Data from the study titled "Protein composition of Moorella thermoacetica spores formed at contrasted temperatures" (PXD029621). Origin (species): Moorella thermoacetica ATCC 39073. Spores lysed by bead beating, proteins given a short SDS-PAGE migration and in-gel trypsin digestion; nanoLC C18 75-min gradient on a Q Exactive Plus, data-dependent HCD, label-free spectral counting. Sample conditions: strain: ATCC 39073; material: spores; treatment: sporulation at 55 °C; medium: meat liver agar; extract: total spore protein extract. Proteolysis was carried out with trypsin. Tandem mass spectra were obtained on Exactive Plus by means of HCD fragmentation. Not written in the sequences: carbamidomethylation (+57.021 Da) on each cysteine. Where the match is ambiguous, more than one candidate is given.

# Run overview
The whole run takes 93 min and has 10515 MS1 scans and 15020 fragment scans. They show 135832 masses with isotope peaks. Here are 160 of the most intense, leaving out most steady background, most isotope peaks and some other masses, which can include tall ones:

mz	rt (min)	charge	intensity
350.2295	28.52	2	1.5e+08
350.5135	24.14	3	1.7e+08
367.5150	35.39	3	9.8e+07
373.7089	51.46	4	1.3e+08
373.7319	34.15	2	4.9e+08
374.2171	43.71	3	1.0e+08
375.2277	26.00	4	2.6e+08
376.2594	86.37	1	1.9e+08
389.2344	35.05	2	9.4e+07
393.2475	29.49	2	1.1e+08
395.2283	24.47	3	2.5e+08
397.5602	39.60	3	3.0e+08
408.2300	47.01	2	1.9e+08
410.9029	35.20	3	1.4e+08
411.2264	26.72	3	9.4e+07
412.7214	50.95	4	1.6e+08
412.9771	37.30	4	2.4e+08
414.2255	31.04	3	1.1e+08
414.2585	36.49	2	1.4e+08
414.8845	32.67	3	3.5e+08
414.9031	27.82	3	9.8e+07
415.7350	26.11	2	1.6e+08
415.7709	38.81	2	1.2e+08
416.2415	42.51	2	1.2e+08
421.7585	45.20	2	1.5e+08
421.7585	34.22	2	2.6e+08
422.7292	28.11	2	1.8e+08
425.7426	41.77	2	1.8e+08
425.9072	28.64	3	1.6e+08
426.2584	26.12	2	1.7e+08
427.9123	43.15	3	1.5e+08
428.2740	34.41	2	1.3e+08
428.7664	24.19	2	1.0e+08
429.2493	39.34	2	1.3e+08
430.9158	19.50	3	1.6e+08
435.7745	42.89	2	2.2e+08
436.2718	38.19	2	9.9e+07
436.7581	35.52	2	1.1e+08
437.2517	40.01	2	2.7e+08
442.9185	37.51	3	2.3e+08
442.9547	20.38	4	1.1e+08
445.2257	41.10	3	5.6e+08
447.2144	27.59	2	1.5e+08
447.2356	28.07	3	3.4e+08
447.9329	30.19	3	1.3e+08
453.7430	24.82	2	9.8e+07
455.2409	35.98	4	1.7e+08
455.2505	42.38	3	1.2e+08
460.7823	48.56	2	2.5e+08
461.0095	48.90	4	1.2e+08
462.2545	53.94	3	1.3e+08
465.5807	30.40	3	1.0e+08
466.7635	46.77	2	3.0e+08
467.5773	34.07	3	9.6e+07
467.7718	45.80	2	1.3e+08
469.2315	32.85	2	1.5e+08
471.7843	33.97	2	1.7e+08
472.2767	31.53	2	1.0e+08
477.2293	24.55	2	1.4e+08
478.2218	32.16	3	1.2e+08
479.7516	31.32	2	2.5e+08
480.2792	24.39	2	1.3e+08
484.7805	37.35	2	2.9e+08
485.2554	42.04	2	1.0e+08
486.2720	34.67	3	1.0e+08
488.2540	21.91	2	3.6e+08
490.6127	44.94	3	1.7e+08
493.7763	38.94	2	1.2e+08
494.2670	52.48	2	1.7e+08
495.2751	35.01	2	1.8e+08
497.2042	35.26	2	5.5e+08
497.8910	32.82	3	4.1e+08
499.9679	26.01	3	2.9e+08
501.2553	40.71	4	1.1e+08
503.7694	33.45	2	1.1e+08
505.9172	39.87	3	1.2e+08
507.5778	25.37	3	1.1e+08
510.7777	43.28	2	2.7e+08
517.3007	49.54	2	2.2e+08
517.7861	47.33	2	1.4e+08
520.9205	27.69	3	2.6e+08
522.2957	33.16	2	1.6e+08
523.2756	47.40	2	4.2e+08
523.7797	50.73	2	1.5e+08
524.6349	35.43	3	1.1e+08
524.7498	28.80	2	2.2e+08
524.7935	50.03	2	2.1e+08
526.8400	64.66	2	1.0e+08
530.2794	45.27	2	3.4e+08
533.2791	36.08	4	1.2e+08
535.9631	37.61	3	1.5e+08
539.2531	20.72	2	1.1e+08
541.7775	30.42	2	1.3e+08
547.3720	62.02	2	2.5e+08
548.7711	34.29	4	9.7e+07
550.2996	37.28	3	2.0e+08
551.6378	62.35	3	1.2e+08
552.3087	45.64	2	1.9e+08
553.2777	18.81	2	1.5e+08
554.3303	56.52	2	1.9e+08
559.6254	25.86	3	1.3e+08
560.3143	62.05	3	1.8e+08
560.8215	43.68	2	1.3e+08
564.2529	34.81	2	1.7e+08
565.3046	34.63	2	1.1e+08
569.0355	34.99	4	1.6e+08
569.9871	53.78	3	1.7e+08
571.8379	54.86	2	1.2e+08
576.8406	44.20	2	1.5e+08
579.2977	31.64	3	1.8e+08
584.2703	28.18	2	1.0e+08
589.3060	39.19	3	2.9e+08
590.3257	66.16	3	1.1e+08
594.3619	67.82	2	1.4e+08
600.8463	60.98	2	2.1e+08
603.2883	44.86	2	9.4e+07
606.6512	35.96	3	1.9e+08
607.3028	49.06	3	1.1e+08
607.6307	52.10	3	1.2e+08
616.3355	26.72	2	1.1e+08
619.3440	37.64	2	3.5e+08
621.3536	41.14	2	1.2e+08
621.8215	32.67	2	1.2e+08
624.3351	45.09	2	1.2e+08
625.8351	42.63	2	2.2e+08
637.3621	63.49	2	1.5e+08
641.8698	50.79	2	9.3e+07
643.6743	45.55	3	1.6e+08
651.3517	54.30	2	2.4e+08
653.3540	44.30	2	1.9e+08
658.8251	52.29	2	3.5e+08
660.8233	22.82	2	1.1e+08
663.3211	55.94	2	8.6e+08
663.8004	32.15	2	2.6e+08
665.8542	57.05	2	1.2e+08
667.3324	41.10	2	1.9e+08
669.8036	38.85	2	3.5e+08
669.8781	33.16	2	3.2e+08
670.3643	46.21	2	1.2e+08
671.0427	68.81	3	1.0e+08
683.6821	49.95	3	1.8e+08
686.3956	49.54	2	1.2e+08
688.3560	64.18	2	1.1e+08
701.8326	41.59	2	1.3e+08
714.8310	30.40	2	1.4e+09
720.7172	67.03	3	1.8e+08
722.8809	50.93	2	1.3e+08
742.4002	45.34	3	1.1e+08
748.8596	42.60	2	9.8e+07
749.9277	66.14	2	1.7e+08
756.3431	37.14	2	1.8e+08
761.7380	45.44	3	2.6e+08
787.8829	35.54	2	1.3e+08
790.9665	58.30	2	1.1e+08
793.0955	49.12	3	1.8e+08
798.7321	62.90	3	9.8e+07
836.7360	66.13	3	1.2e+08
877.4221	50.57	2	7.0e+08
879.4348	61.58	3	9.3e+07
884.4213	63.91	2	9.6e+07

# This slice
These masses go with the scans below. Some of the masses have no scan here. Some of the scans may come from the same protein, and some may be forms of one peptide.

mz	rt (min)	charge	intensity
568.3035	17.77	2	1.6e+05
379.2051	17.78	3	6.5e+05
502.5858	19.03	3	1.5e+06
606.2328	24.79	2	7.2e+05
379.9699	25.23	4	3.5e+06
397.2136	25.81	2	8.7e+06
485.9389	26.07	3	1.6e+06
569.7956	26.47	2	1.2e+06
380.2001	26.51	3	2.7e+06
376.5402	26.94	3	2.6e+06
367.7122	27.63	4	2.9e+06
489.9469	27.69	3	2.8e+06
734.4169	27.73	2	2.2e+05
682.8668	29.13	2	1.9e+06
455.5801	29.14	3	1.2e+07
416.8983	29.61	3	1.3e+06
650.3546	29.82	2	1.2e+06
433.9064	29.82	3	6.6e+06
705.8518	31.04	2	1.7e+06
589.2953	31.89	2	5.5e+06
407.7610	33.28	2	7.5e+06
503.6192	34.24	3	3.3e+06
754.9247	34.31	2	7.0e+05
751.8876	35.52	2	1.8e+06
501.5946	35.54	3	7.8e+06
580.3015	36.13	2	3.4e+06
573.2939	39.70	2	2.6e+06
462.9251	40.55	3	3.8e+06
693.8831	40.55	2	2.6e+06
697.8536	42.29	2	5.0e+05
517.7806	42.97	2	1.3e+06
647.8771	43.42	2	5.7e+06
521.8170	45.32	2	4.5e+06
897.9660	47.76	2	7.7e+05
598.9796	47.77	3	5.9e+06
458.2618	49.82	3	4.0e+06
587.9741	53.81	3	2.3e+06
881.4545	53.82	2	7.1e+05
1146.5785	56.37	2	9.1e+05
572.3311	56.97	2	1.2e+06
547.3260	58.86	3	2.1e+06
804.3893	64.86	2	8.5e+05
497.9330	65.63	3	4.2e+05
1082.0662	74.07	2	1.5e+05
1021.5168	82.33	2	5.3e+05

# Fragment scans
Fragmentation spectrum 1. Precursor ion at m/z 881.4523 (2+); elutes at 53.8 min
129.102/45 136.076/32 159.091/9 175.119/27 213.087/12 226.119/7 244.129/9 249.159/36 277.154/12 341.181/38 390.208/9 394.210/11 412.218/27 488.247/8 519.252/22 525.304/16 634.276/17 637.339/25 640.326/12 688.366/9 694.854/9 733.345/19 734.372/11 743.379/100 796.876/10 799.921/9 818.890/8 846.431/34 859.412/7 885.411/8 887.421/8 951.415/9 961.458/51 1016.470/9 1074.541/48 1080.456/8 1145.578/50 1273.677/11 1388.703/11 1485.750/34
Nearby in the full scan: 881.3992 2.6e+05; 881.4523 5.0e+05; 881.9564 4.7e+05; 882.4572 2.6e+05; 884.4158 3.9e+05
Leading candidate: YLPDKAIDLVDEAGSR (0.99)
Explained peaks: {"Imm-Y": 136.076, "y1": 175.119, "int. PD": 213.087, "int. DK": 244.129, "a2": 249.159, "b2": 277.154, "int. PDK": 341.181, "y4": 390.208, "int. PDKA": 412.218, "y5": 519.252, "int. PDKAI": 525.304, "y6": 634.276, "y12^2": 637.339, "int. PDKAID": 640.326, "b6": 688.366, "y13^2": 694.854, "y7": 733.345, "y14-18^2": 734.372, "y14^2": 743.379, "y15^2": 799.921, "y8": 846.431, "y9": 961.458, "y10": 1074.541, "y11": 1145.578, "y12": 1273.677, "y13": 1388.703, "y14": 1485.750}

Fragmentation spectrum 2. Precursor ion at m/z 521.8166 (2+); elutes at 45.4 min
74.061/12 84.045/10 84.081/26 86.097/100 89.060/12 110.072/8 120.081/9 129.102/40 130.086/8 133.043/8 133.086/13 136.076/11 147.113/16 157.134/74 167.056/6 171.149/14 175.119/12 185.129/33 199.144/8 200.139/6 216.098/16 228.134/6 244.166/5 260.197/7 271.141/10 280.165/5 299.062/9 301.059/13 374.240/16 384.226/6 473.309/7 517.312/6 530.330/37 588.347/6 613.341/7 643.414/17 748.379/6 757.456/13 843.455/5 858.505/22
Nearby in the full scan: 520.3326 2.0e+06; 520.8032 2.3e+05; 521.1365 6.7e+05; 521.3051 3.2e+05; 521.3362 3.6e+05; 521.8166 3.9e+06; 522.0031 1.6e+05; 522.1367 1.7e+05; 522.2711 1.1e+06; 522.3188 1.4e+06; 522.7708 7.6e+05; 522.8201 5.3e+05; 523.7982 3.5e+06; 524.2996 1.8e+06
Leading candidate: ALTNLGVNIK (0.99)
Explained peaks: {"Imm-T": 74.061, "Imm-K-17": 84.081, "Imm-L/I": 86.097, "y1-18": 129.102, "y1-17": 130.086, "y1": 147.113, "a2": 157.134, "b2": 185.129, "int. NL-28": 200.139, "int. TN": 216.098, "int. NL": 228.134, "y2": 260.197, "int. GVN": 271.141, "y3": 374.240, "int. NLGV": 384.226, "y4": 473.309, "y5": 530.330, "y6": 643.414, "y7": 757.456, "y8": 858.505}

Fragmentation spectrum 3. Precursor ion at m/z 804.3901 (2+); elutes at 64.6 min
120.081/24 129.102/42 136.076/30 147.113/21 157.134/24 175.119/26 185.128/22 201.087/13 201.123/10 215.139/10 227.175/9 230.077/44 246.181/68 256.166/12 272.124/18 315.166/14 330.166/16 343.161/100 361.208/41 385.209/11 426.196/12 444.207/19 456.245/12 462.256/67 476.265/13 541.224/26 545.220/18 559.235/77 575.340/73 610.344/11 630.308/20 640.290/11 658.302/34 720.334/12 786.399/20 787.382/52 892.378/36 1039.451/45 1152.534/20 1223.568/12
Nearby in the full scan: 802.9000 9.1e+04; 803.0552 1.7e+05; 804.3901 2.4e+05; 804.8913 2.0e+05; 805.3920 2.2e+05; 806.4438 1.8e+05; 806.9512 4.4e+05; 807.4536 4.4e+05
Leading candidate: ALAEALFGDEDAMVR (0.99)
Explained peaks: {"Imm-F": 120.081, "a2": 157.134, "y1": 175.119, "b2": 185.128, "b3": 256.166, "int. AEA": 272.124, "b4": 385.209, "b5": 456.245, "y4": 476.265, "y6": 720.334, "y8": 892.378, "y9": 1039.451, "y10": 1152.534, "y11": 1223.568}

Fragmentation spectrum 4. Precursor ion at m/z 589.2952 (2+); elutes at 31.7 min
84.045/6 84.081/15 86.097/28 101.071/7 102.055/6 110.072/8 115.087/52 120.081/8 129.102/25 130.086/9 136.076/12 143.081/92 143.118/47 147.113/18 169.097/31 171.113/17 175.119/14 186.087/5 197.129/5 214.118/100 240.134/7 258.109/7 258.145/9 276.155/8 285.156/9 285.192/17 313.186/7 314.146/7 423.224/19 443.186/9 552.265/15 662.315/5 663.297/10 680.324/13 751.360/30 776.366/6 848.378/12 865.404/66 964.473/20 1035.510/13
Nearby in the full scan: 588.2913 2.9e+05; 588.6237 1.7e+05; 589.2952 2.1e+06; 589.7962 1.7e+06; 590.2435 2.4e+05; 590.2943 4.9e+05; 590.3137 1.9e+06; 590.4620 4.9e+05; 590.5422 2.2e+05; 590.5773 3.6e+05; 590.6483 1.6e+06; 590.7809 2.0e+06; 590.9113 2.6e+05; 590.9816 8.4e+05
Leading candidate: AAAVNAQEFEK (0.99)
Explained peaks: {"Imm-E-18": 84.045, "Imm-K-17": 84.081, "Imm-Q": 101.071, "Imm-E": 102.055, "a2": 115.087, "Imm-F": 120.081, "y1-18": 129.102, "y1-17": 130.086, "b2": 143.081, "int. AV-28": 143.118, "y1": 147.113, "int. AV": 171.113, "int. NA": 186.087, "b3": 214.118, "int. QE": 258.109, "y2-18": 258.145, "y2": 276.155, "int. AVN": 285.156, "a4": 285.192, "b4": 313.186, "int. NAQ": 314.146, "y3": 423.224, "int. NAQE": 443.186, "y4": 552.265, "y5-18": 662.315, "y5-17": 663.297, "y5": 680.324, "y6": 751.360, "y7-17": 848.378, "y7": 865.404, "y8": 964.473, "y9": 1035.510}

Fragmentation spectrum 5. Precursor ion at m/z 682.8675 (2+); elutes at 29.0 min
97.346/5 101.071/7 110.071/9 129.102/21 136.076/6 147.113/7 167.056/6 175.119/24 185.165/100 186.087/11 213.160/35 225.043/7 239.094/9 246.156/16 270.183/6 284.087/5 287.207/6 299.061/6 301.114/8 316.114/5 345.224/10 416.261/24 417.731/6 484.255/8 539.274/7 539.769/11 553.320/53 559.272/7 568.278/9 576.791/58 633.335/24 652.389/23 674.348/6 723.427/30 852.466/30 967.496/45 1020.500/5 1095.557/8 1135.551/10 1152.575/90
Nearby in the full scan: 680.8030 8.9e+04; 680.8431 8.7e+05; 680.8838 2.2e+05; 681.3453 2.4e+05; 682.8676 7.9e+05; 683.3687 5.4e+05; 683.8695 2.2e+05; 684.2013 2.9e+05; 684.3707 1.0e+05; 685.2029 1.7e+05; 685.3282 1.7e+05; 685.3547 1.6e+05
Leading candidate: VIGQDEAVHAVAR (0.99)
Explained peaks: {"Imm-Q": 101.071, "Imm-H": 110.071, "y1": 175.119, "a2": 185.165, "int. GQ": 186.087, "b2": 213.160, "y2": 246.156, "b3": 270.183, "int. GQD": 301.114, "int. DEA": 316.114, "y3": 345.224, "y4": 416.261, "y8-18^2": 417.731, "y9^2": 484.255, "y10-18^2": 539.274, "y10-17^2": 539.769, "y5": 553.320, "y11-17^2": 568.278, "y11^2": 576.791, "y12^2": 633.335, "y6": 652.389, "parent-17^2": 674.348, "y7": 723.427, "y8": 852.466, "y9": 967.496, "b10": 1020.500, "y10": 1095.557, "y11-17": 1135.551, "y11": 1152.575}

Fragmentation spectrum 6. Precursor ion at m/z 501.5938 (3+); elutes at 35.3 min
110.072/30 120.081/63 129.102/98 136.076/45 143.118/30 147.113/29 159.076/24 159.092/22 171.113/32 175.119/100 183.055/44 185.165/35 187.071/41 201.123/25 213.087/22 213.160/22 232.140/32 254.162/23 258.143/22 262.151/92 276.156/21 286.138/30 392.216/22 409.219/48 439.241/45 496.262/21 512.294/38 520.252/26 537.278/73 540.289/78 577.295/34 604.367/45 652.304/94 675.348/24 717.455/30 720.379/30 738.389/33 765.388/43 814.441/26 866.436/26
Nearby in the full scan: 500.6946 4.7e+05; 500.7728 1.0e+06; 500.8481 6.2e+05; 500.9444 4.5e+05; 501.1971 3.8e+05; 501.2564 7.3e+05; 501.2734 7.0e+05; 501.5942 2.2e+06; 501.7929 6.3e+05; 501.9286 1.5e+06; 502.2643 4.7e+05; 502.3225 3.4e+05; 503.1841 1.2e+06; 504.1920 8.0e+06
Leading candidate: RPGQTPTLDQFSR (0.99)
Explained peaks: {"Imm-F": 120.081, "y1": 175.119, "b2": 254.162, "y2": 262.151, "y3": 409.219, "b4": 439.241, "a5": 512.294, "y4-17": 520.252, "y4": 537.278, "b5": 540.289, "y5": 652.304, "b7-18": 720.379, "b7": 738.389, "y6": 765.388, "y7": 866.436}

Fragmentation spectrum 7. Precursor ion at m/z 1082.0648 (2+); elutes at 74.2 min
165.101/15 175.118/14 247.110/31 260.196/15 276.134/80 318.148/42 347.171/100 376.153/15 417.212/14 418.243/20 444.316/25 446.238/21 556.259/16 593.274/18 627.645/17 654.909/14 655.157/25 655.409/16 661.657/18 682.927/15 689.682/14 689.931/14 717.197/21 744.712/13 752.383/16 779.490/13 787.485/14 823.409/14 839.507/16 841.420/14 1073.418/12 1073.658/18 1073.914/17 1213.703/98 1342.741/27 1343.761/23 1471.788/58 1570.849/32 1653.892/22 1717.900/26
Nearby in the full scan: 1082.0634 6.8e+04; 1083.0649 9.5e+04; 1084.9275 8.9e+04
Leading candidate: FQAVM(+15.99)VEEPTVEETIAILK (0.99)
Explained peaks: {"int. VM(+15.99)": 247.110, "y2": 260.196, "b2": 276.134, "int. AVM(+15.99)": 318.148, "b3": 347.171, "int. M(+15.99)VE": 376.153, "int. AVM(+15.99)V": 417.212, "a4": 418.243, "y4": 444.316, "b4": 446.238, "int. PTVEE": 556.259, "b5": 593.274, "y7": 787.485, "y11": 1213.703, "y12": 1342.741, "y13": 1471.788, "y14": 1570.849, "y15-64": 1653.892, "y15": 1717.900}

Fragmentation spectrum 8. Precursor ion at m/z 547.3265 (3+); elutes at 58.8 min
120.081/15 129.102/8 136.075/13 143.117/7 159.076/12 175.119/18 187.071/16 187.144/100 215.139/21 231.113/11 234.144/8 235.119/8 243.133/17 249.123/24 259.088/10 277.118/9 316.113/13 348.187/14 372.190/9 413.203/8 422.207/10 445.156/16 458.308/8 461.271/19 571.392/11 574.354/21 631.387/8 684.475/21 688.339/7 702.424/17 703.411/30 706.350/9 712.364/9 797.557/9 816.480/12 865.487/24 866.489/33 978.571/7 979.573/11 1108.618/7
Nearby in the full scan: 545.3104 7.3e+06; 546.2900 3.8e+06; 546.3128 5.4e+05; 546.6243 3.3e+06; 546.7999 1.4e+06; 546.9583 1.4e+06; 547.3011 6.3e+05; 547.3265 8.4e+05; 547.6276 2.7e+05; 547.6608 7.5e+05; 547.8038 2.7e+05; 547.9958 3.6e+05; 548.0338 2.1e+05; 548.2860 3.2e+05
Leading candidate: HPAIGTEHILLGILR (0.99)
Explained peaks: {"y1": 175.119, "b2": 235.119, "b8-18^2": 413.203, "b8^2": 422.207, "y4": 458.308, "y5": 571.392, "y6": 684.475, "b7-18": 688.339, "b7": 706.350, "y7": 797.557}
Probable second peptide in the scan: EFLEILNSK, charge 2, m/z 546.80; its peaks: y2 234.144, b2 277.118, y3 348.187, y4 461.271, y5 574.354, y7 816.480

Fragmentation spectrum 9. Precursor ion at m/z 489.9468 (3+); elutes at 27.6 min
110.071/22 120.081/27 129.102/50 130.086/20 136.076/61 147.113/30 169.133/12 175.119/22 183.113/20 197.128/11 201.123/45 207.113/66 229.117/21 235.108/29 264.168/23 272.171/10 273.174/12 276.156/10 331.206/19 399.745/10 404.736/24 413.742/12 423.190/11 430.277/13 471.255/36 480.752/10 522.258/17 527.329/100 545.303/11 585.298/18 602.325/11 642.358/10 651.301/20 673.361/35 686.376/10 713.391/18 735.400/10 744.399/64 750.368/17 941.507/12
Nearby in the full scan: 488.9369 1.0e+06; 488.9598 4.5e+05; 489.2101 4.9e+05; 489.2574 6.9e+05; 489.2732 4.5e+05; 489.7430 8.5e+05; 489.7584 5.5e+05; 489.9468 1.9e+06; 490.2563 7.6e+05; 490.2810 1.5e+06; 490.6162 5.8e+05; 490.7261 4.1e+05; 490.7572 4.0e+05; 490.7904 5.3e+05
Leading candidate: LAREDKLDPVVGR (0.99)
Explained peaks: {"y1": 175.119, "y5^2": 264.168, "y3": 331.206, "b7-18^2": 404.736, "b7^2": 413.742, "y4": 430.277, "b8^2": 471.255, "y5": 527.329, "b5": 585.298, "y6": 642.358, "b6": 713.391, "b8": 941.507}

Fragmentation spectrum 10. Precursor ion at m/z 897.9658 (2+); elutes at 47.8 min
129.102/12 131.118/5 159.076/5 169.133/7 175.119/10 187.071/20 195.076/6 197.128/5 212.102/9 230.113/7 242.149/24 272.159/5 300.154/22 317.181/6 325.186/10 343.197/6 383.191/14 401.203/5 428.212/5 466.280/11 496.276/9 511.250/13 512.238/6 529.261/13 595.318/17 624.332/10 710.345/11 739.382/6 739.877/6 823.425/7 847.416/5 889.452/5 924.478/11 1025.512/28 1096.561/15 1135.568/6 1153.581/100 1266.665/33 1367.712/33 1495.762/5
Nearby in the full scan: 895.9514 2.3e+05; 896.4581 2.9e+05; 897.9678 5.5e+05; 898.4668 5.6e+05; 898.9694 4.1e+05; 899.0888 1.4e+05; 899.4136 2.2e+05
Leading candidate: GELQTIGATTIDEYRK (0.99)
Explained peaks: {"y1-18": 129.102, "a2": 159.076, "b2": 187.071, "int. QT-18": 212.102, "int. QT": 230.113, "int. LQ": 242.149, "a3": 272.159, "b3": 300.154, "int. LQT-18": 325.186, "int. LQT": 343.197, "b4": 428.212, "y3": 466.280, "b5-18": 511.250, "b5-17": 512.238, "b5": 529.261, "y4": 595.318, "b6-18": 624.332, "y5": 710.345, "y13-18^2": 739.382, "y13-17^2": 739.877, "y6": 823.425, "parent-17^2": 889.452, "y7": 924.478, "y9": 1096.561, "y10-18": 1135.568, "y10": 1153.581, "y11": 1266.665, "y12": 1367.712, "y13": 1495.762}

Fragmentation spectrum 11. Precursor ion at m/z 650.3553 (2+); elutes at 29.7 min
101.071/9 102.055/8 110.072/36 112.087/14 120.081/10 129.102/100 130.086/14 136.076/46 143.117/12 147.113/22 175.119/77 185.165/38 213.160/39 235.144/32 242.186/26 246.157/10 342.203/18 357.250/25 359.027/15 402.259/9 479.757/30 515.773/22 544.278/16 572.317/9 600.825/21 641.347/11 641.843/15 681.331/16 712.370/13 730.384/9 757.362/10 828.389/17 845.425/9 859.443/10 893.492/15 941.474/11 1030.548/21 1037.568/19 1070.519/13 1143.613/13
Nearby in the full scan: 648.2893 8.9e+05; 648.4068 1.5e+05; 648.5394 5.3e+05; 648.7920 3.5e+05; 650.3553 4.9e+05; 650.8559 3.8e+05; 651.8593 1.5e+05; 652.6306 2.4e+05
Leading candidate: VLELANEEARR (0.98)
Explained peaks: {"Imm-E": 102.055, "Imm-R-17": 112.087, "y1": 175.119, "a2": 185.165, "b2": 213.160, "b3": 342.203, "y3": 402.259, "y8^2": 479.757, "y9^2": 544.278, "y10^2": 600.825, "parent-18^2": 641.347, "parent-17^2": 641.843, "y6-17": 757.362, "y7-17": 828.389, "y7": 845.425, "y8-17": 941.474, "y9-17": 1070.519}

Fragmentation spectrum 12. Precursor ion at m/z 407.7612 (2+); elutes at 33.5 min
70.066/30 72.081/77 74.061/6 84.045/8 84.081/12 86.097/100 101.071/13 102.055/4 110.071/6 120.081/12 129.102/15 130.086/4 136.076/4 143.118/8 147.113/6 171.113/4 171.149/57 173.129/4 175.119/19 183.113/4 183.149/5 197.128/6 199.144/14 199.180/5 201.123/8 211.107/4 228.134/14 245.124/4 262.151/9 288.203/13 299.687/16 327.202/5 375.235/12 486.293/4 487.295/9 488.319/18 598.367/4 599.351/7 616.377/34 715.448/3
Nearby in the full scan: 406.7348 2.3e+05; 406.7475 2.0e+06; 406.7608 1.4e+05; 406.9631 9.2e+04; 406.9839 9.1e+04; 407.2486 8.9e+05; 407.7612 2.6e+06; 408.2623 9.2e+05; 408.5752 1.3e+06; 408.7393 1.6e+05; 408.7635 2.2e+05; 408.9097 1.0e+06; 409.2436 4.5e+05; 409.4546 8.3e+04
Leading candidate: VVQILSR (0.99)
Explained peaks: {"Imm-V": 72.081, "Imm-Q-17": 84.045, "Imm-L/I": 86.097, "Imm-Q": 101.071, "a2": 171.149, "int. LS-28": 173.129, "y1": 175.119, "int. LS-18": 183.113, "b2": 199.144, "int. LS": 201.123, "int. VQ": 228.134, "y2-17": 245.124, "y2": 262.151, "y5-18^2": 299.687, "b3": 327.202, "y3": 375.235, "y4": 488.319, "y5-18": 598.367, "y5-17": 599.351, "y5": 616.377, "y6": 715.448}

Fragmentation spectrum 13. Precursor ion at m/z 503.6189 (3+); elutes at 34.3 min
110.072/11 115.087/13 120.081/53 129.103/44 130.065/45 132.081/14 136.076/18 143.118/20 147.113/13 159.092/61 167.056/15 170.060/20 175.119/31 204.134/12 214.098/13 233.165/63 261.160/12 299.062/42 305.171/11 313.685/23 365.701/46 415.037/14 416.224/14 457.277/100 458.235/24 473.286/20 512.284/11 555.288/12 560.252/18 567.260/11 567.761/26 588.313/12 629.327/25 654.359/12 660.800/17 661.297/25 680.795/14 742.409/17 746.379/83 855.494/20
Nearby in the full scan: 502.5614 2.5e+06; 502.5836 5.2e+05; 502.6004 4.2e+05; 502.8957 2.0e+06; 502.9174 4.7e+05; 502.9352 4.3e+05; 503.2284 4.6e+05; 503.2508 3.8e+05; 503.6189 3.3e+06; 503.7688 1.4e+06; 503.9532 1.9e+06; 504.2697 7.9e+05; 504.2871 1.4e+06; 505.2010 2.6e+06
Leading candidate: TKNNPVLIGDPGVGK (0.99)
Explained peaks: {"y1-18": 129.103, "y1": 147.113, "y2": 204.134, "y5": 457.277, "b4": 458.235, "b5": 555.288, "y7": 629.327, "b6": 654.359, "y8": 742.409, "y9": 855.494}

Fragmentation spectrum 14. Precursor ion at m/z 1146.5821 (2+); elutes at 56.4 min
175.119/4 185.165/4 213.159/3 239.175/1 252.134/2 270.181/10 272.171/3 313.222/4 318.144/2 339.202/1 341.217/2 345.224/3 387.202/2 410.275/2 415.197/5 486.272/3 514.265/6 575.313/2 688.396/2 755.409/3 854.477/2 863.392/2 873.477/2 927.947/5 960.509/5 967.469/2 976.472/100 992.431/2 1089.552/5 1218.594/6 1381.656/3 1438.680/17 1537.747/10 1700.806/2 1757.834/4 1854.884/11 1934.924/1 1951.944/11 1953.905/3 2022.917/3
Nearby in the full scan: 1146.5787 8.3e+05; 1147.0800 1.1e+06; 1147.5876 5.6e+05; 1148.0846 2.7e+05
Leading candidate: LVGAPPGYVGYEESGQLTEAVR (0.99)
Explained peaks: {"y1": 175.119, "a2": 185.165, "b2": 213.159, "int. PPG": 252.134, "b3": 270.181, "a4": 313.222, "int. PGY": 318.144, "b4": 341.217, "y3": 345.224, "int. PPGY": 415.197, "int. PPGYV": 514.265, "y5": 575.313, "y6": 688.396, "b8": 755.409, "b9": 854.477, "y8": 873.477, "y17^2": 927.947, "y9": 960.509, "y18-18^2": 967.469, "y18^2": 976.472, "y10": 1089.552, "y11": 1218.594, "y12": 1381.656, "y13": 1438.680, "y14": 1537.747, "y15": 1700.806, "y16": 1757.834, "y17": 1854.884, "y18-17": 1934.924, "y18": 1951.944}

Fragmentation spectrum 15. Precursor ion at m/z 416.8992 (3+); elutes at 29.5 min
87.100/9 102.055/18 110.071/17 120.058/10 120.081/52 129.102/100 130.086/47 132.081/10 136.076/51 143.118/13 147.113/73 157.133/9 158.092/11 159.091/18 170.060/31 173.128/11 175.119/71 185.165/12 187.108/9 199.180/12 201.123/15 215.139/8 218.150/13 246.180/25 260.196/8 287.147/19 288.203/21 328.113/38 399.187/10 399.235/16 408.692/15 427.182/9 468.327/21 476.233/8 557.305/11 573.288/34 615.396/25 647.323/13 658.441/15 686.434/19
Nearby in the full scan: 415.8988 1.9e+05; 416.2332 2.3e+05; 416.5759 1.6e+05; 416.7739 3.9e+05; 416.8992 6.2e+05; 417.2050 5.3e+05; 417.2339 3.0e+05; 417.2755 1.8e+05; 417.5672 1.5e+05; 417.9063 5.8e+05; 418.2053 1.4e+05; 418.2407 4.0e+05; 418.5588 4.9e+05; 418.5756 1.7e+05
Leading candidate: LKVYTAPDDVK (0.90)
Explained peaks: {"y1-18": 129.102, "y1-17": 130.086, "Imm-Y": 136.076, "y1": 147.113, "y2": 246.180, "y5^2": 287.147, "int. PDD": 328.113, "int. PDDV": 427.182, "y4": 476.233, "y5": 573.288}

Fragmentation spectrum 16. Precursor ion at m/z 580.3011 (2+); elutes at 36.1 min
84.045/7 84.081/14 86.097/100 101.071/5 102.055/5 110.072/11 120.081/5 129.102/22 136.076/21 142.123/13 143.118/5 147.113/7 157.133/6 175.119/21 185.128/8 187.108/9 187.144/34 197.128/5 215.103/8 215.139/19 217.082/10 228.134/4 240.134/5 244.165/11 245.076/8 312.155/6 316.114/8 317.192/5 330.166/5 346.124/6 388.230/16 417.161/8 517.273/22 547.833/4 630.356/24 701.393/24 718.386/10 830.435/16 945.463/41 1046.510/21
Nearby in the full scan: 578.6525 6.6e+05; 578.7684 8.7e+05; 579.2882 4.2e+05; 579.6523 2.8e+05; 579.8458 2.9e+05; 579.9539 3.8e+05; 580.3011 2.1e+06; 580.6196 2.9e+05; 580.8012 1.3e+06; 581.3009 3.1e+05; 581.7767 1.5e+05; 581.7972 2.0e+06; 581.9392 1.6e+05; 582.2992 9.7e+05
Leading candidate: ITDEALEAAAR (0.99)
Explained peaks: {"Imm-E-18": 84.045, "Imm-L/I": 86.097, "Imm-E": 102.055, "int. AL-28": 157.133, "y1": 175.119, "int. AL": 185.128, "a2": 187.144, "b2-18": 197.128, "b2": 215.139, "int. TD": 217.082, "int. DE": 245.076, "b3-18": 312.155, "int. DEA": 316.114, "y3": 317.192, "b3": 330.166, "int. TDE": 346.124, "y4": 388.230, "int. TDEA": 417.161, "y5": 517.273, "y6": 630.356, "y7": 701.393, "y8": 830.435, "y9": 945.463, "y10": 1046.510}

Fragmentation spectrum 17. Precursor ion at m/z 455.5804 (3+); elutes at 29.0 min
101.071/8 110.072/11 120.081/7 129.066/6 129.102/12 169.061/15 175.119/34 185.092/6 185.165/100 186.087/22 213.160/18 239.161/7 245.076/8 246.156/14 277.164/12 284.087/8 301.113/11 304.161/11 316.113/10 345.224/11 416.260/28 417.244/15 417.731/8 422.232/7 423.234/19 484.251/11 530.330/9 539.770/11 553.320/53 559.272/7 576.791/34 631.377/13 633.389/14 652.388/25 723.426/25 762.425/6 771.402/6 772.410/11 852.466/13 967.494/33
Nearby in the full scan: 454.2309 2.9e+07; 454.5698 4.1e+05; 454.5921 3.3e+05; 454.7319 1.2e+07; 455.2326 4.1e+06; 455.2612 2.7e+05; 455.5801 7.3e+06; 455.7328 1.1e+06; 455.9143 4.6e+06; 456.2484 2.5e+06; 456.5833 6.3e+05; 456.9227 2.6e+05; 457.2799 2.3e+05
Same neutral mass as scan 5, at another charge and at about the same time. Shared peaks include scan 5's y4, y5, y6, y7, y8, y9, y9^2 and y11^2.
Leading candidate: VIGQDEAVHAVAR (0.99)
Explained peaks: {"Imm-Q": 101.071, "Imm-H": 110.072, "y1": 175.119, "a2": 185.165, "int. GQ": 186.087, "b2": 213.160, "int. DE": 245.076, "y2": 246.156, "y5^2": 277.164, "int. GQD": 301.113, "int. DEA": 316.113, "y3": 345.224, "y4": 416.260, "y8-18^2": 417.731, "y9^2": 484.251, "y10-17^2": 539.770, "y5": 553.320, "y11^2": 576.791, "y6": 652.388, "y7": 723.426, "y8": 852.466, "y9": 967.494}

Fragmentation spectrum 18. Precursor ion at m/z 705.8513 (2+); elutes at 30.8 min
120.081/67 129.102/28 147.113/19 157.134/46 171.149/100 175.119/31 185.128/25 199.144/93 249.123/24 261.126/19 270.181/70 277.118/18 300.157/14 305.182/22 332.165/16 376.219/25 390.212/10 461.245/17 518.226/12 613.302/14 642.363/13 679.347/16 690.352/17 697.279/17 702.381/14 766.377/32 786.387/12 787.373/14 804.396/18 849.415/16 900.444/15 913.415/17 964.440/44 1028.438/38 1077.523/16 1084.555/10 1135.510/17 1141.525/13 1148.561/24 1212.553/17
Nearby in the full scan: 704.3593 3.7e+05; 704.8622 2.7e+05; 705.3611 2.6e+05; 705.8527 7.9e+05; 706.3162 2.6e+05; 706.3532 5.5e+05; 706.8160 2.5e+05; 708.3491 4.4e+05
Leading candidate: VVALDM(+15.99)SGM(+15.99)VAGTK (0.99)
Explained peaks: {"y1-18": 129.102, "y1": 147.113, "int. AL-28": 157.134, "a2": 171.149, "int. AL": 185.128, "b2": 199.144, "b3": 270.181, "int. ALD": 300.157, "y3": 305.182, "y4": 376.219, "y7": 679.347, "y8-64": 702.381, "y8": 766.377, "y9-64": 849.415, "y9": 913.415, "y10-64": 964.440, "y10": 1028.438, "y11-64": 1077.523, "y11": 1141.525, "y12-64": 1148.561, "y12": 1212.553}

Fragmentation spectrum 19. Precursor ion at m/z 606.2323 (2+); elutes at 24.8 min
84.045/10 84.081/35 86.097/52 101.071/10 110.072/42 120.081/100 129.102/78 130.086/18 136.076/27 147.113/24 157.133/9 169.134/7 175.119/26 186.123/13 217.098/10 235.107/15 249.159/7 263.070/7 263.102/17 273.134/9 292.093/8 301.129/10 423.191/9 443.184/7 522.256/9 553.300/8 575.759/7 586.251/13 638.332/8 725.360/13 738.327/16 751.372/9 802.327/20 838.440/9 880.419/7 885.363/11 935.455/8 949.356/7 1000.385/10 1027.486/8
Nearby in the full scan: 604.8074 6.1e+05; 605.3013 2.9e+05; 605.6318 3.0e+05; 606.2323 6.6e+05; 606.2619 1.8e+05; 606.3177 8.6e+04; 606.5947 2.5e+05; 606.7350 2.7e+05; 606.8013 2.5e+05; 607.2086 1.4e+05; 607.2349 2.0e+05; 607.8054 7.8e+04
Leading candidate: FDM(+15.99)SEYM(+15.99)EK (0.99)
Explained peaks: {"Imm-E-18": 84.045, "Imm-K-17": 84.081, "Imm-F": 120.081, "y1-18": 129.102, "y1-17": 130.086, "Imm-Y": 136.076, "y1": 147.113, "a2": 235.107, "b2": 263.102, "y3": 423.191, "y4-64": 522.256, "y4": 586.251, "y6-64": 738.327, "y6": 802.327, "y7-64": 885.363, "y7": 949.356, "y8-64": 1000.385}

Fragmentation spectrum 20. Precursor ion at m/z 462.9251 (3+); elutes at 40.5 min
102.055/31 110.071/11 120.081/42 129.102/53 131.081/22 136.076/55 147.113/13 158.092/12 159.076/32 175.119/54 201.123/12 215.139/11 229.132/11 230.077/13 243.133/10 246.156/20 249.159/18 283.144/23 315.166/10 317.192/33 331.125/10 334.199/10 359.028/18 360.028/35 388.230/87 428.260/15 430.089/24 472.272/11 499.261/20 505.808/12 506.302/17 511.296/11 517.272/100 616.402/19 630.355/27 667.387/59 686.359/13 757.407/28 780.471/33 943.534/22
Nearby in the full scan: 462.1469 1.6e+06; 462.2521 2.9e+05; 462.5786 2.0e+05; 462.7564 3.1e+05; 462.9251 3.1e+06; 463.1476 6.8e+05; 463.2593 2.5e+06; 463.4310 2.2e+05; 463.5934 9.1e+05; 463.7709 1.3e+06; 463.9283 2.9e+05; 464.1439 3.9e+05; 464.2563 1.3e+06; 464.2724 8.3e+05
Against scan 16, the neutral mass is about 227.17 Da heavier. Shared peaks include that scan's y1, y3, y4, y5 and y6.
Leading candidate: VKITDEALEAAAR (0.98)
Explained peaks: {"Imm-E": 102.055, "y1-17": 158.092, "y1": 175.119, "y2-17": 229.132, "y2": 246.156, "y3": 317.192, "y4": 388.230, "y5-18": 499.261, "y5": 517.272, "y6": 630.355, "b7": 757.407}

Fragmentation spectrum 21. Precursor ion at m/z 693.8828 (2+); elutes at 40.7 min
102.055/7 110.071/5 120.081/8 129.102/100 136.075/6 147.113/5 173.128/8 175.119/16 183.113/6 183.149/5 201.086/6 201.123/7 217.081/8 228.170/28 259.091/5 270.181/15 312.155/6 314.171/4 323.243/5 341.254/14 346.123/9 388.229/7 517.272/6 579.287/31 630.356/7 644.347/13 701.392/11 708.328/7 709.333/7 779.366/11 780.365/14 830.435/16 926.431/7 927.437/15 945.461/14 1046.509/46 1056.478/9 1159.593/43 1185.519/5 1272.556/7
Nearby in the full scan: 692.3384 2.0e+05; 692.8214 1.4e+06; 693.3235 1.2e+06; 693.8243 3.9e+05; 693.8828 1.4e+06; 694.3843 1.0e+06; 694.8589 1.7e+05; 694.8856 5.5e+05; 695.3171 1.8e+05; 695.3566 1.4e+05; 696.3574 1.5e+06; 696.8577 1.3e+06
The same neutral mass as scan 20, at another charge and at about the same time. The peaks in common include that scan's y1, y4, y5 and y6.
Leading candidate: VKITDEALEAAAR (0.99)
Explained peaks: {"Imm-E": 102.055, "y1": 175.119, "int. EA": 201.086, "int. TD": 217.081, "b2": 228.170, "int. EAL": 314.171, "b3-18": 323.243, "b3": 341.254, "int. TDE": 346.123, "y4": 388.229, "y5": 517.272, "y6": 630.356, "y12^2": 644.347, "y7": 701.392, "y8": 830.435, "y9": 945.461, "y10": 1046.509, "y11": 1159.593}
Probable second peptide in the scan: ISEEFAEPGSYR, charge 2, m/z 692.82; its peaks: b2 201.123, y5 579.287, y6 708.328, y7 779.366, y8 926.431

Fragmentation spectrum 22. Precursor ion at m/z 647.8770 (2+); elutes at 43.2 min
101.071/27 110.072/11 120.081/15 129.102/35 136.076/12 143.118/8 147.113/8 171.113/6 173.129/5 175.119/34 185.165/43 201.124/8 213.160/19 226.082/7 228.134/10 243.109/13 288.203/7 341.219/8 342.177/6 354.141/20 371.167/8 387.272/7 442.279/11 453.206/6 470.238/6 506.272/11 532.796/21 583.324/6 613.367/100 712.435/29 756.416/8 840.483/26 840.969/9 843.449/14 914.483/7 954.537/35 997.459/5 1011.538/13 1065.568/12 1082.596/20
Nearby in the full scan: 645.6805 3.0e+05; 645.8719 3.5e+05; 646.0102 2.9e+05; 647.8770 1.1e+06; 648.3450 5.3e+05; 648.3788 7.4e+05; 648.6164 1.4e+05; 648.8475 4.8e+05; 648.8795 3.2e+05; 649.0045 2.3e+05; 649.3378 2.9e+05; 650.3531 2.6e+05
Leading candidate: IVQNQVPEVLR (0.99)
Explained peaks: {"Imm-Q": 101.071, "y1": 175.119, "a2": 185.165, "b2": 213.160, "int. VQ": 228.134, "int. QN": 243.109, "y2": 288.203, "b3": 341.219, "int. VQN": 342.177, "int. QNQ": 371.167, "y3": 387.272, "int. VQNQ": 470.238, "y9-18^2": 532.796, "b5": 583.324, "y5": 613.367, "y6": 712.435, "y8": 954.537, "y9-17": 1065.568, "y9": 1082.596}
Probable second peptide in the scan: IGNPASWQPAVR, charge 2, m/z 648.35; its peaks: b2 171.113, y4 442.279, y6 756.416, y7 843.449, y8 914.483, y9 1011.538

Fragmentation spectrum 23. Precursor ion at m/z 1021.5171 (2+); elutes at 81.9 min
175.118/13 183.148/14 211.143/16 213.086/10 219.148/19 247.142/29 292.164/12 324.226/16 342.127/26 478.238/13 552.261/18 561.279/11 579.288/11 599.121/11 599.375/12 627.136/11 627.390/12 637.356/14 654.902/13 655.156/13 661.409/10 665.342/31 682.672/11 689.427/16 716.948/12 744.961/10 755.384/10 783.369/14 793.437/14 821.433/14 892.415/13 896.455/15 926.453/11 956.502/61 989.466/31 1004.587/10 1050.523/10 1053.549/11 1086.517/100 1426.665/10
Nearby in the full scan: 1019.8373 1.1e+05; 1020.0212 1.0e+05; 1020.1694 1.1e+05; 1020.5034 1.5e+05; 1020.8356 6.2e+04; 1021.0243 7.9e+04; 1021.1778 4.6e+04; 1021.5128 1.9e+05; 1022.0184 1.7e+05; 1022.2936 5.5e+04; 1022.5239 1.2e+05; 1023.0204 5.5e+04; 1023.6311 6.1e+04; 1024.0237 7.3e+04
Leading candidate: unassigned

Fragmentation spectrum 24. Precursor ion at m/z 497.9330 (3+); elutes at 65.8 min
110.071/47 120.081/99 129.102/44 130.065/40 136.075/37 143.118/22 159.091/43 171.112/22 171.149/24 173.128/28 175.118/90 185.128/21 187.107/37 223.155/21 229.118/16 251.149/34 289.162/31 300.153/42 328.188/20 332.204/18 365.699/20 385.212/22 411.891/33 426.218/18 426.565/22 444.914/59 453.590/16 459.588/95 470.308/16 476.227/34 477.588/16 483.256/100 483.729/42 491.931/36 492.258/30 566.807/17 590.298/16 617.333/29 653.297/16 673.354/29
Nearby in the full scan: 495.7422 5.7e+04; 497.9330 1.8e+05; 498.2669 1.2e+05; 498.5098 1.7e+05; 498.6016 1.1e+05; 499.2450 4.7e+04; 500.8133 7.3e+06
Leading candidate: unassigned

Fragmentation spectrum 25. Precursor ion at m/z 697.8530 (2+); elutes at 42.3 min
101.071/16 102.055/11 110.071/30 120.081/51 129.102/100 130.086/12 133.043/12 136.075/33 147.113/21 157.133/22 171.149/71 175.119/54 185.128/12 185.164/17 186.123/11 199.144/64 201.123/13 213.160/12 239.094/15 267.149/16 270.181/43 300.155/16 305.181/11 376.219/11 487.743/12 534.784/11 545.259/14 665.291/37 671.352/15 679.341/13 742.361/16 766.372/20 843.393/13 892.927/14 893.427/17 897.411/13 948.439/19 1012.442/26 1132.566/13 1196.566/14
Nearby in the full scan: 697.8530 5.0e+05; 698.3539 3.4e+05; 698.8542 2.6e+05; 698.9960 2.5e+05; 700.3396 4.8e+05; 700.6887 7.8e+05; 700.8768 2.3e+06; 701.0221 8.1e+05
Against scan 18, the neutral mass is about 16.00 Da lighter. Recurring here: that scan's b2, b3, y1, y3, y4, y7 and y8. Moved by the same mass: that scan's y9 to 897.411, y10 to 1012.442, y12 to 1196.566.
Leading candidate: VVALDMSGM(+15.99)VAGTK (0.99)
Explained peaks: {"y1-18": 129.102, "y1-17": 130.086, "y1": 147.113, "a2": 171.149, "b2": 199.144, "b3": 270.181, "int. ALD": 300.155, "y3": 305.181, "y4": 376.219, "y7": 679.341, "y8": 766.372, "y9": 897.411, "y10-64": 948.439, "y10": 1012.442, "y12-64": 1132.566, "y12": 1196.566}

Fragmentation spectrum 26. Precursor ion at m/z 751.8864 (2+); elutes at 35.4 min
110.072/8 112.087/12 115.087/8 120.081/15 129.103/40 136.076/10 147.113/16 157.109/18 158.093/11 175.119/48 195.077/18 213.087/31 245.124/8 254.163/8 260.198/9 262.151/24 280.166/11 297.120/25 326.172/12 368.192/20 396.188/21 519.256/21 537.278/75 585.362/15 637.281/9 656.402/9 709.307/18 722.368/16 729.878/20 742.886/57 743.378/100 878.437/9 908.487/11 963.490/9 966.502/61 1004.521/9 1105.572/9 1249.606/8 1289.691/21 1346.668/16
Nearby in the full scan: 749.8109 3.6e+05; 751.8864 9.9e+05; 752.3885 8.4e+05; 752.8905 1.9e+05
Same neutral mass as scan 6, at another charge and at about the same time. Shared peaks include scan 6's b2, y1, y2 and y4.
Leading candidate: RPGQTPTLDQFSR (0.99)
Explained peaks: {"Imm-R-17": 112.087, "Imm-F": 120.081, "y1-18": 157.109, "y1-17": 158.093, "y1": 175.119, "y2-17": 245.124, "b2": 254.163, "y2": 262.151, "y4": 537.278, "parent-18^2": 742.886, "parent-17^2": 743.378, "y8": 963.490, "b9": 966.502, "y12": 1346.668}

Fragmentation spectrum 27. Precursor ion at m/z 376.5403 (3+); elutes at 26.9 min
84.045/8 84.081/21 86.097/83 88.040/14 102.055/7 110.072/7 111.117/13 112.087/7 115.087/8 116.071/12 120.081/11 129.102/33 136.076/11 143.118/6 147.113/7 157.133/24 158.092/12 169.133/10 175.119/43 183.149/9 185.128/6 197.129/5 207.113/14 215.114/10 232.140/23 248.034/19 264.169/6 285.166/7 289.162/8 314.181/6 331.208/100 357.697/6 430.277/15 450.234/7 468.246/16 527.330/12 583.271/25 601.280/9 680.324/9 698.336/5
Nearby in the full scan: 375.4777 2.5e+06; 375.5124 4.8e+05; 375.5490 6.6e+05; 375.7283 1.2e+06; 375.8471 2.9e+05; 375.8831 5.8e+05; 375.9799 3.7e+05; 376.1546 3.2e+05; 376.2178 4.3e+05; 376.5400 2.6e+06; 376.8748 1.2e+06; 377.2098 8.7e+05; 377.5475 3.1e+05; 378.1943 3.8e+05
Compared with scan 9, this peptide measures about 340.22 Da lighter. Shared peaks include scan 9's y1, y3, y4, y5 and y5^2. Moved by the same mass: that scan's b8 to 601.280 (b5 here).
Leading candidate: EDKLDPVVGR (0.99)
Explained peaks: {"Imm-E-18": 84.045, "Imm-K-17": 84.081, "Imm-L/I": 86.097, "Imm-D": 88.040, "a1": 102.055, "Imm-R-17": 112.087, "y1-17": 158.092, "int. PV-28": 169.133, "y1": 175.119, "int. PV": 197.129, "y2-17": 215.114, "y2": 232.140, "y5^2": 264.169, "y3-17": 314.181, "y3": 331.208, "y4": 430.277, "b4-18": 468.246, "y5": 527.330, "b5-18": 583.271, "b5": 601.280, "b6-18": 680.324, "b6": 698.336}

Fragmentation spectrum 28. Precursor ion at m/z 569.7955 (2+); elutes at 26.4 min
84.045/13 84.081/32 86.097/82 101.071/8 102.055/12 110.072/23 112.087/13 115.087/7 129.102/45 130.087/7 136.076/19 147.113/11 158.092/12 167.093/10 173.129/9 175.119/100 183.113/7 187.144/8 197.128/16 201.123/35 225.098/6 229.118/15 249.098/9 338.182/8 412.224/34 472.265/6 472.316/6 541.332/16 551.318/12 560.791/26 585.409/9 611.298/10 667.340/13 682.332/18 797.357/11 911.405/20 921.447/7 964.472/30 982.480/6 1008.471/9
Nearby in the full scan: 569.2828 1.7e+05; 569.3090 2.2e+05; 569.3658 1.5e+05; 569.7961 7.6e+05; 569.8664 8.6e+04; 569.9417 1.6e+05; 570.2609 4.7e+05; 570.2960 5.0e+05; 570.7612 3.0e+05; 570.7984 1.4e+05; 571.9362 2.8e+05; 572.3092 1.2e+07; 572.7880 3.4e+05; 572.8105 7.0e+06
Leading candidate: LSDRYITDR (0.99)
Explained peaks: {"Imm-L/I": 86.097, "Imm-R-17": 112.087, "Imm-Y": 136.076, "y1-17": 158.092, "a2": 173.129, "y1": 175.119, "b2-18": 183.113, "b2": 201.123, "y6^2": 412.224, "parent-18^2": 560.791, "y5": 667.340, "y7-17": 921.447, "b8": 964.472, "y8-17": 1008.471}

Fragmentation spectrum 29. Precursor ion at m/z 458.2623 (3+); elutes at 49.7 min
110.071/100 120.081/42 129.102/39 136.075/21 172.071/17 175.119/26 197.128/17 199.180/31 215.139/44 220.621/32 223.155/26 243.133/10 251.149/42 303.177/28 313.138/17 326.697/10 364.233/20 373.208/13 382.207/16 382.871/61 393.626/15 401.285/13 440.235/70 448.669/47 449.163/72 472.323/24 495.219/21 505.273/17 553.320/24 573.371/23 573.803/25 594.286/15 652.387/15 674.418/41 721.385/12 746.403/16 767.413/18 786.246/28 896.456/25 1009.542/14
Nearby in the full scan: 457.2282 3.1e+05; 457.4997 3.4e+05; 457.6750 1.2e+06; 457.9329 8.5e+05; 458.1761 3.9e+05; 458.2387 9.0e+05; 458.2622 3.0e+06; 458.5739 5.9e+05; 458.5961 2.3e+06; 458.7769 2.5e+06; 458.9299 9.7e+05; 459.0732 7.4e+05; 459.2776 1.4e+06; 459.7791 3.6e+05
Leading candidate: LLHLEDVLHQR (0.99)
Explained peaks: {"Imm-H": 110.071, "y1": 175.119, "a2": 199.180, "int. LE-28": 215.139, "y3^2": 220.621, "int. LH-28": 223.155, "int. LE": 243.133, "int. LH": 251.149, "y2": 303.177, "y5^2": 326.697, "b3": 364.233, "y9^3": 382.871, "y3": 440.235, "int. HLED": 495.219, "y8^2": 505.273, "y4": 553.320, "y9^2": 573.803, "y5": 652.387, "b6": 721.385, "y6": 767.413, "y7": 896.456, "y8": 1009.542}

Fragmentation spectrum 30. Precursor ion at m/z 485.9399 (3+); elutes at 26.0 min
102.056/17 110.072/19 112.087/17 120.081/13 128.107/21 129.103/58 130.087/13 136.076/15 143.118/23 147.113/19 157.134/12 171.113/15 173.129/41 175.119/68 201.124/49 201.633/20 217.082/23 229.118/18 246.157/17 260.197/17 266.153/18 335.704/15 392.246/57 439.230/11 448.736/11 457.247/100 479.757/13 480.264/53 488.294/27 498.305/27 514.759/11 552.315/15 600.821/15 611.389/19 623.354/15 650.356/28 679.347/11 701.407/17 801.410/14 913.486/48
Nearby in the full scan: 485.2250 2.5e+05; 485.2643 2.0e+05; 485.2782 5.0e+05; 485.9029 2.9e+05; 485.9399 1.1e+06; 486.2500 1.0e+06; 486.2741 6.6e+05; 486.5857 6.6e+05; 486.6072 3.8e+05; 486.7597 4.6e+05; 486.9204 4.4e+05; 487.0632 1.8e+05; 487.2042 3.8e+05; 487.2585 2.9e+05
Against scan 11, the neutral mass is about 156.10 Da heavier. Shared peaks include that scan's y1, y8^2 and y10^2. Shifted by that mass: that scan's b3 to 498.305 (b4 here).
Leading candidate: RVLELANEEARR (0.99)
Explained peaks: {"Imm-E": 102.056, "Imm-R-17": 112.087, "y1": 175.119, "y3^2": 201.633, "y4^2": 266.153, "y8^2": 479.757, "parent-17^3": 480.264, "b4": 498.305, "y10^2": 600.821, "b5": 611.389, "y11^2": 650.356}

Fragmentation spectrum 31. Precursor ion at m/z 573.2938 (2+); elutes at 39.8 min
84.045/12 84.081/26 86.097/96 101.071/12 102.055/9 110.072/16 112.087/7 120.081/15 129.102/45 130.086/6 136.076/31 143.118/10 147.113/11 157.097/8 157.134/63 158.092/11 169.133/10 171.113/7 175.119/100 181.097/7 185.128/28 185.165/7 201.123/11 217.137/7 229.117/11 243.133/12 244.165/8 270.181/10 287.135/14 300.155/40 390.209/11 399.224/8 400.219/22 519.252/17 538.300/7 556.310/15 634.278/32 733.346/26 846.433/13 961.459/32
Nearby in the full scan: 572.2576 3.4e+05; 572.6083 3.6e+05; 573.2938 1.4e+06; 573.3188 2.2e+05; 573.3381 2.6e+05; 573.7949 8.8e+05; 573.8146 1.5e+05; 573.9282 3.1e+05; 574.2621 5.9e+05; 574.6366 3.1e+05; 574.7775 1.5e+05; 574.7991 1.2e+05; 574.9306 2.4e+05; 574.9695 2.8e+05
Against scan 1, this peptide measures about 616.32 Da lighter. Shared peaks include that scan's y1, y4, y5, y6, y7, y8 and y9.
Leading candidate: AIDLVDEAGSR (0.99)
Explained peaks: {"Imm-E-18": 84.045, "Imm-L/I": 86.097, "Imm-E": 102.055, "Imm-R-17": 112.087, "a2": 157.134, "y1-17": 158.092, "y1": 175.119, "b2": 185.128, "int. ID-28": 201.123, "int. ID": 229.117, "b3": 300.155, "y4": 390.209, "y5": 519.252, "y6": 634.278, "y7": 733.346, "y8": 846.433, "y9": 961.459}

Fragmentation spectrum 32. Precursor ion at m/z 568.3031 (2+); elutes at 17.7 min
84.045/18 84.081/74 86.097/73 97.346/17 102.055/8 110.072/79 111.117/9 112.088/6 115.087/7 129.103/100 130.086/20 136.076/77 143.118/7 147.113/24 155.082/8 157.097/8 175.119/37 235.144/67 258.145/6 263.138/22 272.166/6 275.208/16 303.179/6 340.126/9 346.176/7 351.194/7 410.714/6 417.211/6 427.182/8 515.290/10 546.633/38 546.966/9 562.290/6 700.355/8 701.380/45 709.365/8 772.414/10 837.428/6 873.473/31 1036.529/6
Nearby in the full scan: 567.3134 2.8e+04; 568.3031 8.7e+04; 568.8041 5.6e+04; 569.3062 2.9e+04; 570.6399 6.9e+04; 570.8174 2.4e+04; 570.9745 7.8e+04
Leading candidate: VYTAPDDVKK (0.99)
Explained peaks: {"Imm-K-17": 84.081, "y1-18": 129.103, "y1-17": 130.086, "Imm-Y": 136.076, "y1": 147.113, "a2": 235.144, "b2": 263.138, "y2": 275.208, "b3-18": 346.176, "y6^2": 351.194, "b4-18": 417.211, "int. PDDV": 427.182, "y6": 701.380, "y7": 772.414, "y8": 873.473, "y9": 1036.529}

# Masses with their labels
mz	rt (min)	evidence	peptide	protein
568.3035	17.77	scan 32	VYTAPDDVKK	ATPases with chaperone activity, ATP-binding subunit (Q2RM39)
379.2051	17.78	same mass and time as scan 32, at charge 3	VYTAPDDVKK	ATPases with chaperone activity, ATP-binding subunit (Q2RM39)
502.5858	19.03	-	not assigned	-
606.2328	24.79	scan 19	FDM(+15.99)SEYM(+15.99)EK	ATPases with chaperone activity, ATP-binding subunit (Q2RM39)
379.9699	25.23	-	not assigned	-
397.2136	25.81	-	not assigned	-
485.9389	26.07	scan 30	RVLELANEEARR	ATPases with chaperone activity, ATP-binding subunit (Q2RM39)
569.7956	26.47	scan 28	LSDRYITDR	ATPases with chaperone activity, ATP-binding subunit (Q2RM39)
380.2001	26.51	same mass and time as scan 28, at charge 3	LSDRYITDR	ATPases with chaperone activity, ATP-binding subunit (Q2RM39)
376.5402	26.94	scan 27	EDKLDPVVGR	ATPases with chaperone activity, ATP-binding subunit (Q2RM39)
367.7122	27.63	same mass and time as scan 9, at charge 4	LAREDKLDPVVGR	ATPases with chaperone activity, ATP-binding subunit (Q2RM39)
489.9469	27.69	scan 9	LAREDKLDPVVGR	ATPases with chaperone activity, ATP-binding subunit (Q2RM39)
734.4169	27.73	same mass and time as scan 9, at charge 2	LAREDKLDPVVGR	ATPases with chaperone activity, ATP-binding subunit (Q2RM39)
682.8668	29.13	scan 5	VIGQDEAVHAVAR	ATPases with chaperone activity, ATP-binding subunit (Q2RM39)
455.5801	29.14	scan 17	VIGQDEAVHAVAR	ATPases with chaperone activity, ATP-binding subunit (Q2RM39)
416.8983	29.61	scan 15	LKVYTAPDDVK	ATPases with chaperone activity, ATP-binding subunit (Q2RM39)
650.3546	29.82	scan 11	VLELANEEARR	ATPases with chaperone activity, ATP-binding subunit (Q2RM39)
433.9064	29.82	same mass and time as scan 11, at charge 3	VLELANEEARR	ATPases with chaperone activity, ATP-binding subunit (Q2RM39)
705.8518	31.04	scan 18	VVALDM(+15.99)SGM(+15.99)VAGTK	ATPases with chaperone activity, ATP-binding subunit (Q2RM39)
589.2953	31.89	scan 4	AAAVNAQEFEK	ATPases with chaperone activity, ATP-binding subunit (Q2RM39)
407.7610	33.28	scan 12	VVQILSR	ATPases with chaperone activity, ATP-binding subunit (Q2RM39)
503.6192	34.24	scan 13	TKNNPVLIGDPGVGK	ATPases with chaperone activity, ATP-binding subunit (Q2RM39)
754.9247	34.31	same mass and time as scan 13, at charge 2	TKNNPVLIGDPGVGK	ATPases with chaperone activity, ATP-binding subunit (Q2RM39)
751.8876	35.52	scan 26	RPGQTPTLDQFSR	ATPases with chaperone activity, ATP-binding subunit (Q2RM39)
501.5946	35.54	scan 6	RPGQTPTLDQFSR	ATPases with chaperone activity, ATP-binding subunit (Q2RM39)
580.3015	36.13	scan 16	ITDEALEAAAR	ATPases with chaperone activity, ATP-binding subunit (Q2RM39)
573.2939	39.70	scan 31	AIDLVDEAGSR	ATPases with chaperone activity, ATP-binding subunit (Q2RM39)
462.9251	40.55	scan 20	VKITDEALEAAAR	ATPases with chaperone activity, ATP-binding subunit (Q2RM39)
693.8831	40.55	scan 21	VKITDEALEAAAR	ATPases with chaperone activity, ATP-binding subunit (Q2RM39)
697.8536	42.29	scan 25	VVALDMSGM(+15.99)VAGTK	ATPases with chaperone activity, ATP-binding subunit (Q2RM39)
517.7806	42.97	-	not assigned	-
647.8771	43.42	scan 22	IVQNQVPEVLR	ATPases with chaperone activity, ATP-binding subunit (Q2RM39)
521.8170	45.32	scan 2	ALTNLGVNIK	ATPases with chaperone activity, ATP-binding subunit (Q2RM39)
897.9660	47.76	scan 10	GELQTIGATTIDEYRK	ATPases with chaperone activity, ATP-binding subunit (Q2RM39)
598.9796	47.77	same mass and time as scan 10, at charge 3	GELQTIGATTIDEYRK	ATPases with chaperone activity, ATP-binding subunit (Q2RM39)
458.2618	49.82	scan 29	LLHLEDVLHQR	ATPases with chaperone activity, ATP-binding subunit (Q2RM39)
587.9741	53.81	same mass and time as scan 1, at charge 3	YLPDKAIDLVDEAGSR	ATPases with chaperone activity, ATP-binding subunit (Q2RM39)
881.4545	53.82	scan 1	YLPDKAIDLVDEAGSR	ATPases with chaperone activity, ATP-binding subunit (Q2RM39)
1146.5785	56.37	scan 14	LVGAPPGYVGYEESGQLTEAVR	ATPases with chaperone activity, ATP-binding subunit (Q2RM39)
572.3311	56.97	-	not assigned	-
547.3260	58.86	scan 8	HPAIGTEHILLGILR	ATPases with chaperone activity, ATP-binding subunit (Q2RM39)
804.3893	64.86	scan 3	ALAEALFGDEDAMVR	ATPases with chaperone activity, ATP-binding subunit (Q2RM39)
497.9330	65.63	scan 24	not assigned	-
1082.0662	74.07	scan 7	FQAVM(+15.99)VEEPTVEETIAILK	ATPases with chaperone activity, ATP-binding subunit (Q2RM39)
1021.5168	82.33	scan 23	not assigned	-

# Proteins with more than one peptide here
- Scans 1, 2, 3, 4, 5, 6, 7, 8, 9, 10, 11, 12, 13, 14, 15, 16, 17, 18, 19, 20, 21, 22, 25, 26, 27, 28, 29, 30, 31 and 32: 26 peptides of ATPases with chaperone activity, ATP-binding subunit (Moth_0162, Q2RM39). These scans cover residues 24-38, 47-56, 85-96, 187-199, 204-216, 223-229, 231-245, 256-266, 270-283, 338-353, 365-383, 395-432, 435-446, 459-469, 530-553, 588-611 and 617-638 of its 840 residues.